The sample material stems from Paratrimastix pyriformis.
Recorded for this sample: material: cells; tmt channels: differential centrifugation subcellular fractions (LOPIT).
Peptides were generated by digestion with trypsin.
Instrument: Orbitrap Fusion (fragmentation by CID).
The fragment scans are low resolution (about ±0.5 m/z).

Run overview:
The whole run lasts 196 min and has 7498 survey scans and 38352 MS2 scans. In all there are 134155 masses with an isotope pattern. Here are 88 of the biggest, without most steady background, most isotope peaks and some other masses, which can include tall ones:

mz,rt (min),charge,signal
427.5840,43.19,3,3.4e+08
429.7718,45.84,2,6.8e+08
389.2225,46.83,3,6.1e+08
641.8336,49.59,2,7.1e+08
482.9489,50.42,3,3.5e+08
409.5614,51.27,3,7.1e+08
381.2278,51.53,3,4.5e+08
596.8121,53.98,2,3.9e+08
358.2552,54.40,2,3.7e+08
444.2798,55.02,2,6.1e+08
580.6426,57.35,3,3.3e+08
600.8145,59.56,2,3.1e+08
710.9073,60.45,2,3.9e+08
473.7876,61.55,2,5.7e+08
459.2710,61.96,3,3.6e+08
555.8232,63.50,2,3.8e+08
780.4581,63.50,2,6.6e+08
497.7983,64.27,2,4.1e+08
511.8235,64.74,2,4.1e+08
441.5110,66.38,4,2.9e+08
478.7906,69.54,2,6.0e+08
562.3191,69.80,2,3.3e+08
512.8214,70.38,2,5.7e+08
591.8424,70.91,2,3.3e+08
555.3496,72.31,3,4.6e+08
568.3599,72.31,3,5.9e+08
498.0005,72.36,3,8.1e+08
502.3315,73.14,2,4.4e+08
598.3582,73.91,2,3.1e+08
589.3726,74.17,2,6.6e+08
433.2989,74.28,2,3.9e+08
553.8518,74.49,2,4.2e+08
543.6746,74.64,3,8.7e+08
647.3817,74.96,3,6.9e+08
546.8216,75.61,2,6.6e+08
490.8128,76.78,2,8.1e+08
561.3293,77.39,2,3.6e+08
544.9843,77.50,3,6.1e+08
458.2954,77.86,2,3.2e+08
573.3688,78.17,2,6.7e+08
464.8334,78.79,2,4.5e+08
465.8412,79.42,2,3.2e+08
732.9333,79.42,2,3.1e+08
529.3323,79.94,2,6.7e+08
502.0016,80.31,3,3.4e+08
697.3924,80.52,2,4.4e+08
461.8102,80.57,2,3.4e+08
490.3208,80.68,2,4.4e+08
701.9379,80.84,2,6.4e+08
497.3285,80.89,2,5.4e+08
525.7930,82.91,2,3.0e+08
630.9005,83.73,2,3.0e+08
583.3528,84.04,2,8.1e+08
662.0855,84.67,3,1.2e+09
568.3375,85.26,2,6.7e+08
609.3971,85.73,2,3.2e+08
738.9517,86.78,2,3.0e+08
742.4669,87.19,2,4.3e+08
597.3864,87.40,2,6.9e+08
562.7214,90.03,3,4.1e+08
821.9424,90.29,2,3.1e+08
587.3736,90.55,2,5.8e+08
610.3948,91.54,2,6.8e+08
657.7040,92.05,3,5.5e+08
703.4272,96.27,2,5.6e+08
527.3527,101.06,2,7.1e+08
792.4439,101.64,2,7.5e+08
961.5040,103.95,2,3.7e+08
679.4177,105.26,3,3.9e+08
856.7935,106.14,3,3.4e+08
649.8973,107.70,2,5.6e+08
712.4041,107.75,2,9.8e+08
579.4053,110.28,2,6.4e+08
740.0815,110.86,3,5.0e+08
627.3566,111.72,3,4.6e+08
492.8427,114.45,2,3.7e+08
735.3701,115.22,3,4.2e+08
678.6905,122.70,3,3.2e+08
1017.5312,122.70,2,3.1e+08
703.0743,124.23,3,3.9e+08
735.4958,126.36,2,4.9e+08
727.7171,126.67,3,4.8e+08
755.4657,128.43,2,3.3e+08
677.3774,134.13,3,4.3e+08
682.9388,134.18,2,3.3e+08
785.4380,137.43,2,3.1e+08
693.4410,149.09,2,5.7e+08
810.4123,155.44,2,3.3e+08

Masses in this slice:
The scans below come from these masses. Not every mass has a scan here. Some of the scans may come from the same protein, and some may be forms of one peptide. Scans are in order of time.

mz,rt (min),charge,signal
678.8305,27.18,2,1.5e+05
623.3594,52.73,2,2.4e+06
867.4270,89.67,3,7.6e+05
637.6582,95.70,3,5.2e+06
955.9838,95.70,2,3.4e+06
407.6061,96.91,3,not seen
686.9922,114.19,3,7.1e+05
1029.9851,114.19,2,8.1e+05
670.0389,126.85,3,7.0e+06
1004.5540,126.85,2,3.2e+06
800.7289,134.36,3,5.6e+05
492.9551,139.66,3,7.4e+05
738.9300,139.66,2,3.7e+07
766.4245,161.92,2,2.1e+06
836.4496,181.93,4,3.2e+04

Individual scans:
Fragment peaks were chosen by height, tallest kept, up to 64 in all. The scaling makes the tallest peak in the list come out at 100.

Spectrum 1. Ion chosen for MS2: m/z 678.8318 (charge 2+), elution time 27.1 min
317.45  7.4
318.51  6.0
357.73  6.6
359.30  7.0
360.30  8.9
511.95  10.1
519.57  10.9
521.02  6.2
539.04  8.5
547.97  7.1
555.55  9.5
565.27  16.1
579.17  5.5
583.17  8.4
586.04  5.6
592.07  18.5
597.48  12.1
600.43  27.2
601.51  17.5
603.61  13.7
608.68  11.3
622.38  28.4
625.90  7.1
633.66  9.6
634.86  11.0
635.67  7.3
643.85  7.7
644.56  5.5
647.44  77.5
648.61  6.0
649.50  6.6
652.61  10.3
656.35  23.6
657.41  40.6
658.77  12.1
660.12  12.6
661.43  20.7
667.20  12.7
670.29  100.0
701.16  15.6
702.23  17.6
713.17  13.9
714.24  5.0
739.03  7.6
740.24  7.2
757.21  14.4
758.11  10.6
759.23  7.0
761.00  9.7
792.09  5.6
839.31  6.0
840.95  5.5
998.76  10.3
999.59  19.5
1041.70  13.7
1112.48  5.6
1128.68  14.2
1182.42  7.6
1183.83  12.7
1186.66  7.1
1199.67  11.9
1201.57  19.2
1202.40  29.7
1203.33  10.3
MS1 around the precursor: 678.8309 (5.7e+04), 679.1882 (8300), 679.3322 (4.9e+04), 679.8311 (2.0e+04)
Interpreted peaks: 600.43 -> y6 | 701.16 -> y7 | 359.30 -> b1 | 656.35 -> b3 | 757.21 -> b4 | 1182.42 -> b9
Suggested sequence: [+229.1629]-EC[+57.0215]HTPGEAAR [uncertain]
From: 6-deoxyerythronolide-B synthase EryA1 (PAPYR_2110, A0ABQ8UUU9), if the peptide is right

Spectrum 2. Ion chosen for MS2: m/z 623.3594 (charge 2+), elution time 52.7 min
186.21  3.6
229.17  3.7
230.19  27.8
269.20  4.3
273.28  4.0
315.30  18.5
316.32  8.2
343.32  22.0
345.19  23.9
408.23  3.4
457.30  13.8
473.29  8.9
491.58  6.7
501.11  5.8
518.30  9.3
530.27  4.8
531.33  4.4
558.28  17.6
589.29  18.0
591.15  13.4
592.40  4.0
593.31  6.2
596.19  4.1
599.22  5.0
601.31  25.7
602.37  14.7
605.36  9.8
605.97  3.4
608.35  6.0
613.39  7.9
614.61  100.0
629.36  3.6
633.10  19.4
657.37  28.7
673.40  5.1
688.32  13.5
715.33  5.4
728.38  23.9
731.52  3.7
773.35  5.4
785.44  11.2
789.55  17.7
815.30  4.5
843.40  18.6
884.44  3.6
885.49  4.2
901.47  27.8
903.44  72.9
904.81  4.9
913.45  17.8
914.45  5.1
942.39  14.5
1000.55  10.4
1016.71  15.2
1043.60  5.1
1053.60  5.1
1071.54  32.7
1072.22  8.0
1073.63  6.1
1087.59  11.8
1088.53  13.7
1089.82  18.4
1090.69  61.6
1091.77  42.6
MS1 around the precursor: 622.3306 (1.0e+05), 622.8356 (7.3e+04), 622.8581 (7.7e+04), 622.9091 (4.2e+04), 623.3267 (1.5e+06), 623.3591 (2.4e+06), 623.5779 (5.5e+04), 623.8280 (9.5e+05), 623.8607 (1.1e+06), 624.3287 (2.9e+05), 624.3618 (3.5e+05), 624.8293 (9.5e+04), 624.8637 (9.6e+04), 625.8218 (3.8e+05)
Interpreted peaks: 518.30 -> y5 | 589.29 -> y6 | 688.32 -> y7 | 903.44 -> y9 | 343.32 -> b1 | 457.30 -> b2 | 558.28 -> b3 | 657.37 -> b4 | 728.38 -> b5 | 785.44 -> b6 | 913.45 -> b7 | 1000.55 -> b8 | 1071.54 -> b9 | 229.17 -> y2-NH3 | 1053.60 -> b9-H2O | 315.30 -> a1 | 530.27 -> a3 | 629.36 -> a4 | 1043.60 -> a9 | 614.61 -> precursor-H2O(2+) | 914.45 -> b7 isotope
Suggested sequence: [+229.1629]-INTVAGQSAR [secure]
From: 6-deoxyerythronolide-B synthase EryA1 (PAPYR_2110, A0ABQ8UUU9)

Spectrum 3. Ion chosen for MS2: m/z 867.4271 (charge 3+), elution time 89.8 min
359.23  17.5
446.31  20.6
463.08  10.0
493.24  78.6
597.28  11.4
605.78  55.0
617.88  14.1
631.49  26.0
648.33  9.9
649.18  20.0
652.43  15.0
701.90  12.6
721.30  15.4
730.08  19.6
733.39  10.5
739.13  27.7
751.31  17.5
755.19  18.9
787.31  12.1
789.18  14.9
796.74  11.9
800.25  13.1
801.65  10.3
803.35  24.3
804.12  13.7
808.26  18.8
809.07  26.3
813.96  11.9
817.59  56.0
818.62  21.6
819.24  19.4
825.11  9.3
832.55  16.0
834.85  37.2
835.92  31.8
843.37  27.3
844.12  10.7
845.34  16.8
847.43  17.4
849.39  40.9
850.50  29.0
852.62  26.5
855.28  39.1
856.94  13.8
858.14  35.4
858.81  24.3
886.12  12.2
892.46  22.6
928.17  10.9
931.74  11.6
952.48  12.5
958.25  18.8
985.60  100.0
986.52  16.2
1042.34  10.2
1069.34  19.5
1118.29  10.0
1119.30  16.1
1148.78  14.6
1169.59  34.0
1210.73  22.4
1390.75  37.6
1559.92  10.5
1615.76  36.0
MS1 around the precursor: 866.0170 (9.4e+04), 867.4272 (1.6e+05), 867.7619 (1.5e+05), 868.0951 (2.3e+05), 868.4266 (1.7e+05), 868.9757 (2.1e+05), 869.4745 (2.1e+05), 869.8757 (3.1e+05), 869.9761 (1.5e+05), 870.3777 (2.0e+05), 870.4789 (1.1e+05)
Interpreted peaks: 359.23 -> y3 | 446.31 -> y4 | 631.49 -> y7 | 817.59 -> y9 | 985.60 -> y11 | 493.24 -> y11(2+) | 1210.73 -> y13 | 605.78 -> y13(2+) | 1390.75 -> b11 | 1615.76 -> b13 | 856.94 -> b14(2+) | 892.46 -> b15(2+) | 1069.34 -> b20-H2O(2+) | 818.62 -> y9 isotope | 986.52 -> y11 isotope
Suggested sequence: [+229.1629]-TGTQIIDDDDSPQPAGEGGASLAR [probable]
From: PPM-type phosphatase domain-containing protein (PAPYR_5329, A0ABQ8UMV2)

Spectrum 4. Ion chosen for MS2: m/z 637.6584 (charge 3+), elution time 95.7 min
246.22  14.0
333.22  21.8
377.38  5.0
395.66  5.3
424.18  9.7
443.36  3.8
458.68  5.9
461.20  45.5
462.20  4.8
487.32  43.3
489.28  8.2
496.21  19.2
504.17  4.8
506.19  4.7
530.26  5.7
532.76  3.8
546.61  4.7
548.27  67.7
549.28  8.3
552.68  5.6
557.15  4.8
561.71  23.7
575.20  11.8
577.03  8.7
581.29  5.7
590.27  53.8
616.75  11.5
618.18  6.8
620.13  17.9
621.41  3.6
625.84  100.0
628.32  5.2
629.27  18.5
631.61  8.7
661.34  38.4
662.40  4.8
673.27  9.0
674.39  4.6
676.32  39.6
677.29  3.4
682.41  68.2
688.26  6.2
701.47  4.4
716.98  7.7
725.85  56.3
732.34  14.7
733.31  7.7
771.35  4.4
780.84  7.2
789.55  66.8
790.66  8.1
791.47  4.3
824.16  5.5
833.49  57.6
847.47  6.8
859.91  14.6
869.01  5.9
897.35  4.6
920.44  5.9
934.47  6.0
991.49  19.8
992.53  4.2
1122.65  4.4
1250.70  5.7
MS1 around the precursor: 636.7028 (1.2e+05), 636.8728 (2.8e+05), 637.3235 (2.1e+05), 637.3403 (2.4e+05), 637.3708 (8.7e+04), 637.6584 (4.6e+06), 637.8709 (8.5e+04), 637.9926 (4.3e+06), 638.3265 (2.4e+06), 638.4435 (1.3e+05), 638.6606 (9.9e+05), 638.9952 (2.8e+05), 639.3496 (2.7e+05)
Interpreted peaks: 246.22 -> y2 | 333.22 -> y3 | 461.20 -> y4 | 548.27 -> y5 | 661.34 -> y6 | 732.34 -> y7 | 789.55 -> y8 | 920.44 -> y9 | 489.28 -> y10(2+) | 532.76 -> y11(2+) | 618.18 -> y14(2+) | 506.19 -> b2 | 676.32 -> b4 | 847.47 -> b7 | 424.18 -> b7(2+) | 934.47 -> b8 | 991.49 -> b9 | 496.21 -> b9(2+) | 1122.65 -> b10 | 1250.70 -> b12 | 625.84 -> b12(2+) | 682.41 -> b13(2+) | 725.85 -> b14(2+) | 833.49 -> b16(2+) | 869.01 -> b17(2+) | 530.26 -> y5-H2O | 771.35 -> y8-H2O | 487.32 -> b9-H2O(2+) | 616.75 -> b12-H2O(2+) | 673.27 -> b13-H2O(2+) | 716.98 -> b14-H2O(2+) | 780.84 -> b15-H2O(2+) | 859.91 -> b17-H2O(2+) | 561.71 -> b10(2+) or y12(2+) | 590.27 -> b11(2+) or y13(2+) | 631.61 -> precursor-H2O(3+) | 462.20 -> y4 isotope | 662.40 -> y6 isotope | 677.29 -> b4 isotope | 790.66 -> y8 isotope | 992.53 -> b9 isotope
Suggested sequence: [+229.1629]-FEAVGGGSGMGALSQSAR [secure]
From: 6-deoxyerythronolide-B synthase EryA1 (PAPYR_2110, A0ABQ8UUU9)

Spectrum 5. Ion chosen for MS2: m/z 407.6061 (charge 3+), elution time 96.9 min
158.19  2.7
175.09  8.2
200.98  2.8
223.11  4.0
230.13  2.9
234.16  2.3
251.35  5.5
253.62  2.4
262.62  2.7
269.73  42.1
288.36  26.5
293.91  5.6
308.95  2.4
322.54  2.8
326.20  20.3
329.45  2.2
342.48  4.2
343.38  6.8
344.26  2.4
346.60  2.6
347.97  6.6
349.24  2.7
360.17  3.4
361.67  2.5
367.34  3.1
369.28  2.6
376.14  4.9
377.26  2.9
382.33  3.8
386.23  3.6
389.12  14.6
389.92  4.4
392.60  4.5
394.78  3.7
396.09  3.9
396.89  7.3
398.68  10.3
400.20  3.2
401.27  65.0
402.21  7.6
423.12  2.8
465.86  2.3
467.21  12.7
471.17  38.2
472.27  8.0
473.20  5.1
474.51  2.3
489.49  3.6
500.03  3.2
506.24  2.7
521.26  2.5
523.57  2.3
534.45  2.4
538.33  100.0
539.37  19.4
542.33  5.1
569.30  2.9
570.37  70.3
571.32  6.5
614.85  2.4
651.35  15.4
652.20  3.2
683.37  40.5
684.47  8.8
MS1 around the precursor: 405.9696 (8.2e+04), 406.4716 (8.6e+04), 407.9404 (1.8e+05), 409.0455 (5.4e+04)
Interpreted peaks: 175.09 -> y1 | 288.36 -> y2 | 401.27 -> y3 | 538.33 -> y4 | 269.73 -> y4(2+) | 651.35 -> y5 | 326.20 -> y5(2+) | 343.38 -> b1 | 471.17 -> b2 | 570.37 -> b3 | 683.37 -> b4 | 467.21 -> b6(2+) | 402.21 -> y3 isotope | 472.27 -> b2 isotope | 539.37 -> y4 isotope | 571.32 -> b3 isotope | 652.20 -> y5 isotope | 684.47 -> b4 isotope
Suggested sequence: [+229.1629]-LQVLHILR [secure]
From: 6-deoxyerythronolide-B synthase EryA1 (PAPYR_2110, A0ABQ8UUU9)

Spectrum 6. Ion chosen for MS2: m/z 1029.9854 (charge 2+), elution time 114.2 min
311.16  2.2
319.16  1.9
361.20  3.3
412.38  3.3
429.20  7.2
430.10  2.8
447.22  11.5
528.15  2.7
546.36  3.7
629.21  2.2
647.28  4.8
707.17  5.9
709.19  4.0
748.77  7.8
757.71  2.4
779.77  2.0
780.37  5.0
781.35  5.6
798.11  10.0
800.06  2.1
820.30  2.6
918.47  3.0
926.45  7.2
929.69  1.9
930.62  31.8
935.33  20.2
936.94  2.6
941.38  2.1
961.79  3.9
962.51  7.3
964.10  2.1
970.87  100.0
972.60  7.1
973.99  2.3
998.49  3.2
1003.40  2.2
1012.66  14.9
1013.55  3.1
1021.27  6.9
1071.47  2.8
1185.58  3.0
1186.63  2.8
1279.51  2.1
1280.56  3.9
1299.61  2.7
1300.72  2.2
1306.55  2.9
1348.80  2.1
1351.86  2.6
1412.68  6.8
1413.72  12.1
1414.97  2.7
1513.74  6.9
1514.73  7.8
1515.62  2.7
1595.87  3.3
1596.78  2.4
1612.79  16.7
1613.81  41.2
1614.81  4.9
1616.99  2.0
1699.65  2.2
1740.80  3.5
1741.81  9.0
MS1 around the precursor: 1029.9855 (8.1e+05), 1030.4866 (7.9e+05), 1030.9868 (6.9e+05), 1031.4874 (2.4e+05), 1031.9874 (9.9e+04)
Interpreted peaks: 319.16 -> y3 | 447.22 -> y4 | 647.28 -> y6 | 1279.51 -> y11 | 361.20 -> b1 | 780.37 -> b6 | 1071.47 -> b8 | 1185.58 -> b9 | 1299.61 -> b10 | 1412.68 -> b11 | 1612.79 -> b13 | 1740.80 -> b14 | 429.20 -> y4-H2O | 1595.87 -> b13-NH3 | 430.10 -> y4-H2O isotope | 1186.63 -> b9 isotope | 1300.72 -> b10 isotope | 1596.78 -> b13-NH3 isotope
Suggested sequence: [+229.1629]-MGAGYAC[+57.0215]MNNLTVQQAT [secure]
From: Phosphoglucomutase (PAPYR_2084, A0ABQ8UQT0)

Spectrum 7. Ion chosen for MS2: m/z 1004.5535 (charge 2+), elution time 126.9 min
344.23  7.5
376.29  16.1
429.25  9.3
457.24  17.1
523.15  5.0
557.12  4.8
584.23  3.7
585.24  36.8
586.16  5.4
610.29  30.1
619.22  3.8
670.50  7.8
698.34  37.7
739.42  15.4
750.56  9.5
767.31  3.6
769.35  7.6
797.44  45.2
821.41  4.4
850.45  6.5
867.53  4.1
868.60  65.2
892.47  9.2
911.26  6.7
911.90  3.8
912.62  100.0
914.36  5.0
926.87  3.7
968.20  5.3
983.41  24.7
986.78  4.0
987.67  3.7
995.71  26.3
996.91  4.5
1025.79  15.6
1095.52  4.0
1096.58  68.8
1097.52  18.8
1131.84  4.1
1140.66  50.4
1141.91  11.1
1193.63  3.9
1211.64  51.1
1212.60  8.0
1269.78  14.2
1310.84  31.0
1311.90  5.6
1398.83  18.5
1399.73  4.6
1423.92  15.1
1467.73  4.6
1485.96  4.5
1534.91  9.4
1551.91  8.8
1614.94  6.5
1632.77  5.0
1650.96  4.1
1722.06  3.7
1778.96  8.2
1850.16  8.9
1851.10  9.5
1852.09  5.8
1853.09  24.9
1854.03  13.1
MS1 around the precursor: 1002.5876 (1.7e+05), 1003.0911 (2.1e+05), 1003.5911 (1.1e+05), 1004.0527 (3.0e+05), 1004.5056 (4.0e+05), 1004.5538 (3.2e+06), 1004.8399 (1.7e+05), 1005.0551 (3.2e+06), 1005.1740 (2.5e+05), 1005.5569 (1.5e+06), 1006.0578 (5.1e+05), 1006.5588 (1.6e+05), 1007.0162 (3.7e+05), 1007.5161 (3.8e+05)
Interpreted peaks: 376.29 -> y1 | 523.15 -> y2 | 610.29 -> y3 | 739.42 -> y4 | 868.60 -> y5 | 983.41 -> y6 | 1096.58 -> y7 | 1211.64 -> y8 | 1310.84 -> y9 | 1423.92 -> y10 | 1551.91 -> y11 | 1722.06 -> y13 | 344.23 -> b2 | 457.24 -> b3 | 585.24 -> b4 | 698.34 -> b5 | 797.44 -> b6 | 912.62 -> b7 | 1025.79 -> b8 | 1140.66 -> b9 | 1269.78 -> b10 | 1398.83 -> b11 | 1485.96 -> b12 | 1632.77 -> b13 | 850.45 -> y5-H2O | 1193.63 -> y8-H2O | 1534.91 -> y11-NH3 | 1467.73 -> b12-H2O | 1614.94 -> b13-H2O | 429.25 -> a3 | 670.50 -> a5 | 769.35 -> a6 | 995.71 -> precursor-H2O(2+) | 586.16 -> b4 isotope | 1097.52 -> y7 isotope | 1212.60 -> y8 isotope | 1311.90 -> y9 isotope | 1399.73 -> b11 isotope
Suggested sequence: [+229.1629]-GGIQLVDIDEESFK[+229.1629] [secure]
From: 6-deoxyerythronolide-B synthase EryA1 (PAPYR_2110, A0ABQ8UUU9)

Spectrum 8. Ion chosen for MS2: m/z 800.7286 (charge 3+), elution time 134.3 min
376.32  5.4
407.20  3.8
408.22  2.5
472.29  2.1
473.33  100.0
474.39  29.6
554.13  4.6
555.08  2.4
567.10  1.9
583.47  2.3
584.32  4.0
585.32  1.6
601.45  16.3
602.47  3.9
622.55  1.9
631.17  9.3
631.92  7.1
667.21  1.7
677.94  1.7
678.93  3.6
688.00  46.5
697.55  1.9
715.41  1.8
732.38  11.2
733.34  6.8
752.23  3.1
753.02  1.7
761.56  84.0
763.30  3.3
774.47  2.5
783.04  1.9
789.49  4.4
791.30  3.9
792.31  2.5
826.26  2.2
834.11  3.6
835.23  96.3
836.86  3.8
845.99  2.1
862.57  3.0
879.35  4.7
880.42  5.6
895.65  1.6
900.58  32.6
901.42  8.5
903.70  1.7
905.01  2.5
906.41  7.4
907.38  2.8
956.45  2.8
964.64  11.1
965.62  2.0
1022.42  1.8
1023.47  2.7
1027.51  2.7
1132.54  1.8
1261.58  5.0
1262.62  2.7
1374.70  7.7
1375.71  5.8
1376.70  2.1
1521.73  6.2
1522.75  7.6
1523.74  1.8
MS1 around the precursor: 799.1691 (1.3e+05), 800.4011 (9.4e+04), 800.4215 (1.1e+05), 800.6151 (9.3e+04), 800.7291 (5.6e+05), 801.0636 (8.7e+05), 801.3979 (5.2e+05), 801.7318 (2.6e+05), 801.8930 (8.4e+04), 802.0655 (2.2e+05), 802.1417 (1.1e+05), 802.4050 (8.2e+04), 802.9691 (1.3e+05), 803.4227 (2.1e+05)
Interpreted peaks: 376.32 -> y1 | 473.33 -> y2 | 601.45 -> y3 | 732.38 -> y4 | 791.30 -> b5 | 906.41 -> b6 | 1132.54 -> b8 | 1261.58 -> b9 | 631.17 -> b9(2+) | 1374.70 -> b10 | 688.00 -> b10(2+) | 1521.73 -> b11 | 761.56 -> b11(2+) | 835.23 -> b12(2+) | 900.58 -> b13(2+) | 964.64 -> b14(2+) | 583.47 -> y3-H2O | 862.57 -> y5-NH3 | 678.93 -> b10-H2O(2+) | 474.39 -> y2 isotope | 602.47 -> y3 isotope | 733.34 -> y4 isotope | 792.31 -> b5 isotope | 907.38 -> b6 isotope | 1262.62 -> b9 isotope | 1375.71 -> b10 isotope
Suggested sequence: [+229.1629]-SEESEDPEELFFMQPK[+229.1629] [secure]
From: PPM-type phosphatase domain-containing protein (PAPYR_5329, A0ABQ8UMV2)

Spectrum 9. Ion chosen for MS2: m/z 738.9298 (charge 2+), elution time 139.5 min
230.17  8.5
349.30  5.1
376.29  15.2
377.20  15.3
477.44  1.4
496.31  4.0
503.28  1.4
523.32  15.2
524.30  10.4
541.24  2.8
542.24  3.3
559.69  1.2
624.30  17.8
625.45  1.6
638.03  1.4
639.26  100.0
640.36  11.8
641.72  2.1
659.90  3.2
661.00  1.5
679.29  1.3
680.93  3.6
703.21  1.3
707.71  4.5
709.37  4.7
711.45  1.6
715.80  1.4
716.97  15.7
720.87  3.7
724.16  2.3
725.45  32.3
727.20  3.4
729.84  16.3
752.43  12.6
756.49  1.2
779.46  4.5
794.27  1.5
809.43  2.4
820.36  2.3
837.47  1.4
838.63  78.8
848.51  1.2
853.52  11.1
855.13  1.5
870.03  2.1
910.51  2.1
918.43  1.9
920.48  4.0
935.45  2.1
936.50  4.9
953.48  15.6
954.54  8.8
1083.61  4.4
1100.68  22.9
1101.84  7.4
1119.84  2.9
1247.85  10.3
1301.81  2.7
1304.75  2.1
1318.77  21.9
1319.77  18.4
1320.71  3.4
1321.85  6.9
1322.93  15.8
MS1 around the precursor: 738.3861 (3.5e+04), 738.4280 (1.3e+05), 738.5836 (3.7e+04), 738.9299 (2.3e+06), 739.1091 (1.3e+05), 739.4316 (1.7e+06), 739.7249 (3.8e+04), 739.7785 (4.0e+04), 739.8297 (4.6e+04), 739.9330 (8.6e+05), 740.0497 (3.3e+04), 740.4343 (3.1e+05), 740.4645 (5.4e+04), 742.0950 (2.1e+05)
Interpreted peaks: 376.29 -> y1 | 523.32 -> y2 | 624.30 -> y3 | 725.45 -> y4 | 838.63 -> y5 | 953.48 -> y6 | 1100.68 -> y7 | 377.20 -> b1 | 524.30 -> b2 | 639.26 -> b3 | 752.43 -> b4 | 853.52 -> b5 | 954.54 -> b6 | 935.45 -> y6-H2O | 349.30 -> a1 | 496.31 -> a2 | 729.84 -> precursor-H2O(2+) | 625.45 -> y3 isotope | 640.36 -> b3 isotope | 1101.84 -> y7 isotope
Suggested sequence: [+229.1629]-FFDITTFK[+229.1629] [secure]
From: NAD P-binding protein (PAPYR_527, A0ABQ8UTU0)

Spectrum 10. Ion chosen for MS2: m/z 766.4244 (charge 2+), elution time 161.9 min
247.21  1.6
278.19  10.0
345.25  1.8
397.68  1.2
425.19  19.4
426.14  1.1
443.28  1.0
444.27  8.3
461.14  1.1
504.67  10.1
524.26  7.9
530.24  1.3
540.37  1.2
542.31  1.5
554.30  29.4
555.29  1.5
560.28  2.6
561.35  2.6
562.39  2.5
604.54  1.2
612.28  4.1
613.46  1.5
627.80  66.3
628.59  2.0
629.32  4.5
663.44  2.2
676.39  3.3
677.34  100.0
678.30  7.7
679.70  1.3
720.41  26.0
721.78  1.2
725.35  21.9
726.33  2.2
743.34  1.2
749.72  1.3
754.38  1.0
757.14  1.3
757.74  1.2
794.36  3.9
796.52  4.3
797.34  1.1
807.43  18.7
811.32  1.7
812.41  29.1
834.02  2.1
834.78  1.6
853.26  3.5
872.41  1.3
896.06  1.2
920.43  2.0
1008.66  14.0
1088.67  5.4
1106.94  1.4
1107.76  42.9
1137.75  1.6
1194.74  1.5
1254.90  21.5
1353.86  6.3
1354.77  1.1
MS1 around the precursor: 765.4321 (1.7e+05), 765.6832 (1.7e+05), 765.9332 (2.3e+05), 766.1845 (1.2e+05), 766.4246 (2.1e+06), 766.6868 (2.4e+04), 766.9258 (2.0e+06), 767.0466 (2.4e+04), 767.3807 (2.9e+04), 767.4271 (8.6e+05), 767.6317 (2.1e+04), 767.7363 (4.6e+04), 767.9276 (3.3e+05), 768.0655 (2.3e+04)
Interpreted peaks: 278.19 -> y2 | 425.19 -> y3 | 524.26 -> y4 | 720.41 -> y6 | 807.43 -> y7 | 920.43 -> y8 | 1088.67 -> y10 | 444.27 -> b2 | 612.28 -> b4 | 725.35 -> b5 | 812.41 -> b6 | 1008.66 -> b8 | 1107.76 -> b9 | 1254.90 -> b10 | 1353.86 -> b11 | 794.36 -> b6-H2O | 426.14 -> y3 isotope | 613.46 -> b4 isotope | 726.33 -> b5 isotope | 1354.77 -> b11 isotope
Suggested sequence: [+229.1629]-DVPALSPVVFVC[+57.0215] [secure]
From: 6-deoxyerythronolide-B synthase EryA1 (PAPYR_2110, A0ABQ8UUU9)

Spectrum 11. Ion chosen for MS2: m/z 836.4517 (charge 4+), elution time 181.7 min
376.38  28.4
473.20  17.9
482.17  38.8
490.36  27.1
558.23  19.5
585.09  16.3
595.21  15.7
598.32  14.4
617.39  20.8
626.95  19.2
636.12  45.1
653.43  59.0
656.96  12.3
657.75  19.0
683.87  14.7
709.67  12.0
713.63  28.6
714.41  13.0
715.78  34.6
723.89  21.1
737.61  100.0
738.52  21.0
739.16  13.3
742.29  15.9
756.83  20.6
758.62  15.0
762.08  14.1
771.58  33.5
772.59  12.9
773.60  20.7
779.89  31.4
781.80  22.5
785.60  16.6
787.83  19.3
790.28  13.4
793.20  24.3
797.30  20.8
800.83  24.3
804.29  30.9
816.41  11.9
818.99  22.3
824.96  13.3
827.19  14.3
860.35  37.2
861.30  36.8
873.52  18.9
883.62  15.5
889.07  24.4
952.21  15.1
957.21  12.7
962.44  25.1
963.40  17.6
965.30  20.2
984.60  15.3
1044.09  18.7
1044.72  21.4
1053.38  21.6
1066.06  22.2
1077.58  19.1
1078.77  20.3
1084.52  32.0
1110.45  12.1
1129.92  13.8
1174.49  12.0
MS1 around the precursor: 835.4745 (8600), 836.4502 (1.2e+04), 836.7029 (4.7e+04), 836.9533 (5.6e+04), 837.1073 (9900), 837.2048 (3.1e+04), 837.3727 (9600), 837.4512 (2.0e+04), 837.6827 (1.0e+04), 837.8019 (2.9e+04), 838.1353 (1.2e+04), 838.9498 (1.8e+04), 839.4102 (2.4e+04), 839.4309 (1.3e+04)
Interpreted peaks: 376.38 -> y1 | 490.36 -> y2 | 653.43 -> y3 | 962.44 -> y6 | 482.17 -> y6(2+) | 1077.58 -> y7 | 883.62 -> y13(2+) | 1129.92 -> y17(2+) | 558.23 -> b3 | 785.60 -> b5 | 984.60 -> b7 | 636.12 -> b10(2+) | 824.96 -> b13(2+) | 1084.52 -> b17(2+) | 963.40 -> y6 isotope
Suggested sequence: [+229.1629]-NLTVQQATQGFC[+57.0215]AYLELVDPLVYNK[+229.1629] [secure]
From: Phosphoglucomutase (PAPYR_2084, A0ABQ8UQT0)

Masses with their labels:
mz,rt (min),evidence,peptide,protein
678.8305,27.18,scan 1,[+229.1629]-EC[+57.0215]HTPGEAAR (uncertain),"6-deoxyerythronolide-B synthase EryA1 (A0ABQ8UUU9), if the peptide is right"
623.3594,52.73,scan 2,[+229.1629]-INTVAGQSAR,6-deoxyerythronolide-B synthase EryA1 (A0ABQ8UUU9)
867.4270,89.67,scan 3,[+229.1629]-TGTQIIDDDDSPQPAGEGGASLAR,PPM-type phosphatase domain-containing protein (A0ABQ8UMV2)
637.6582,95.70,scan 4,[+229.1629]-FEAVGGGSGMGALSQSAR,6-deoxyerythronolide-B synthase EryA1 (A0ABQ8UUU9)
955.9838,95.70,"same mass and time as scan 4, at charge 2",[+229.1629]-FEAVGGGSGMGALSQSAR,6-deoxyerythronolide-B synthase EryA1 (A0ABQ8UUU9)
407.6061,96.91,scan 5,[+229.1629]-LQVLHILR,6-deoxyerythronolide-B synthase EryA1 (A0ABQ8UUU9)
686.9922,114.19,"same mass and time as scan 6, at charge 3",[+229.1629]-MGAGYAC[+57.0215]MNNLTVQQAT,Phosphoglucomutase (A0ABQ8UQT0)
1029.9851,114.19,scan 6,[+229.1629]-MGAGYAC[+57.0215]MNNLTVQQAT,Phosphoglucomutase (A0ABQ8UQT0)
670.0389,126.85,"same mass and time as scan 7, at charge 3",[+229.1629]-GGIQLVDIDEESFK[+229.1629],6-deoxyerythronolide-B synthase EryA1 (A0ABQ8UUU9)
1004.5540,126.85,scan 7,[+229.1629]-GGIQLVDIDEESFK[+229.1629],6-deoxyerythronolide-B synthase EryA1 (A0ABQ8UUU9)
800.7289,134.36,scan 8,[+229.1629]-SEESEDPEELFFMQPK[+229.1629],PPM-type phosphatase domain-containing protein (A0ABQ8UMV2)
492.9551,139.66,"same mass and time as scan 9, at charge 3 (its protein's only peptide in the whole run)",[+229.1629]-FFDITTFK[+229.1629],NAD P-binding protein (A0ABQ8UTU0) (rests on one peptide)
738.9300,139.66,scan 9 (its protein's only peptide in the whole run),[+229.1629]-FFDITTFK[+229.1629],NAD P-binding protein (A0ABQ8UTU0) (rests on one peptide)
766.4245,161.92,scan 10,[+229.1629]-DVPALSPVVFVC[+57.0215],6-deoxyerythronolide-B synthase EryA1 (A0ABQ8UUU9)
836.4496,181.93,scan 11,[+229.1629]-NLTVQQATQGFC[+57.0215]AYLELVDPLVYNK[+229.1629],Phosphoglucomutase (A0ABQ8UQT0)

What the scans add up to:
- Scans 2, 4, 5, 7 and 10: 5 peptides of 6-deoxyerythronolide-B synthase EryA1 (PAPYR_2110, A0ABQ8UUU9). These scans cover residues 4664-4691, 4818-4829, 4940-4953 and 5902-5909 of its 6229 residues. Scan 1 may belong here too.
- Scans 3 and 8: 2 peptides of PPM-type phosphatase domain-containing protein (PAPYR_5329, A0ABQ8UMV2). These scans cover residues 57-72 and 408-431 of its 625 residues.
- Scans 6 and 11: 2 peptides of Phosphoglucomutase (PAPYR_2084, A0ABQ8UQT0). These scans cover residues 58-91 of its 597 residues.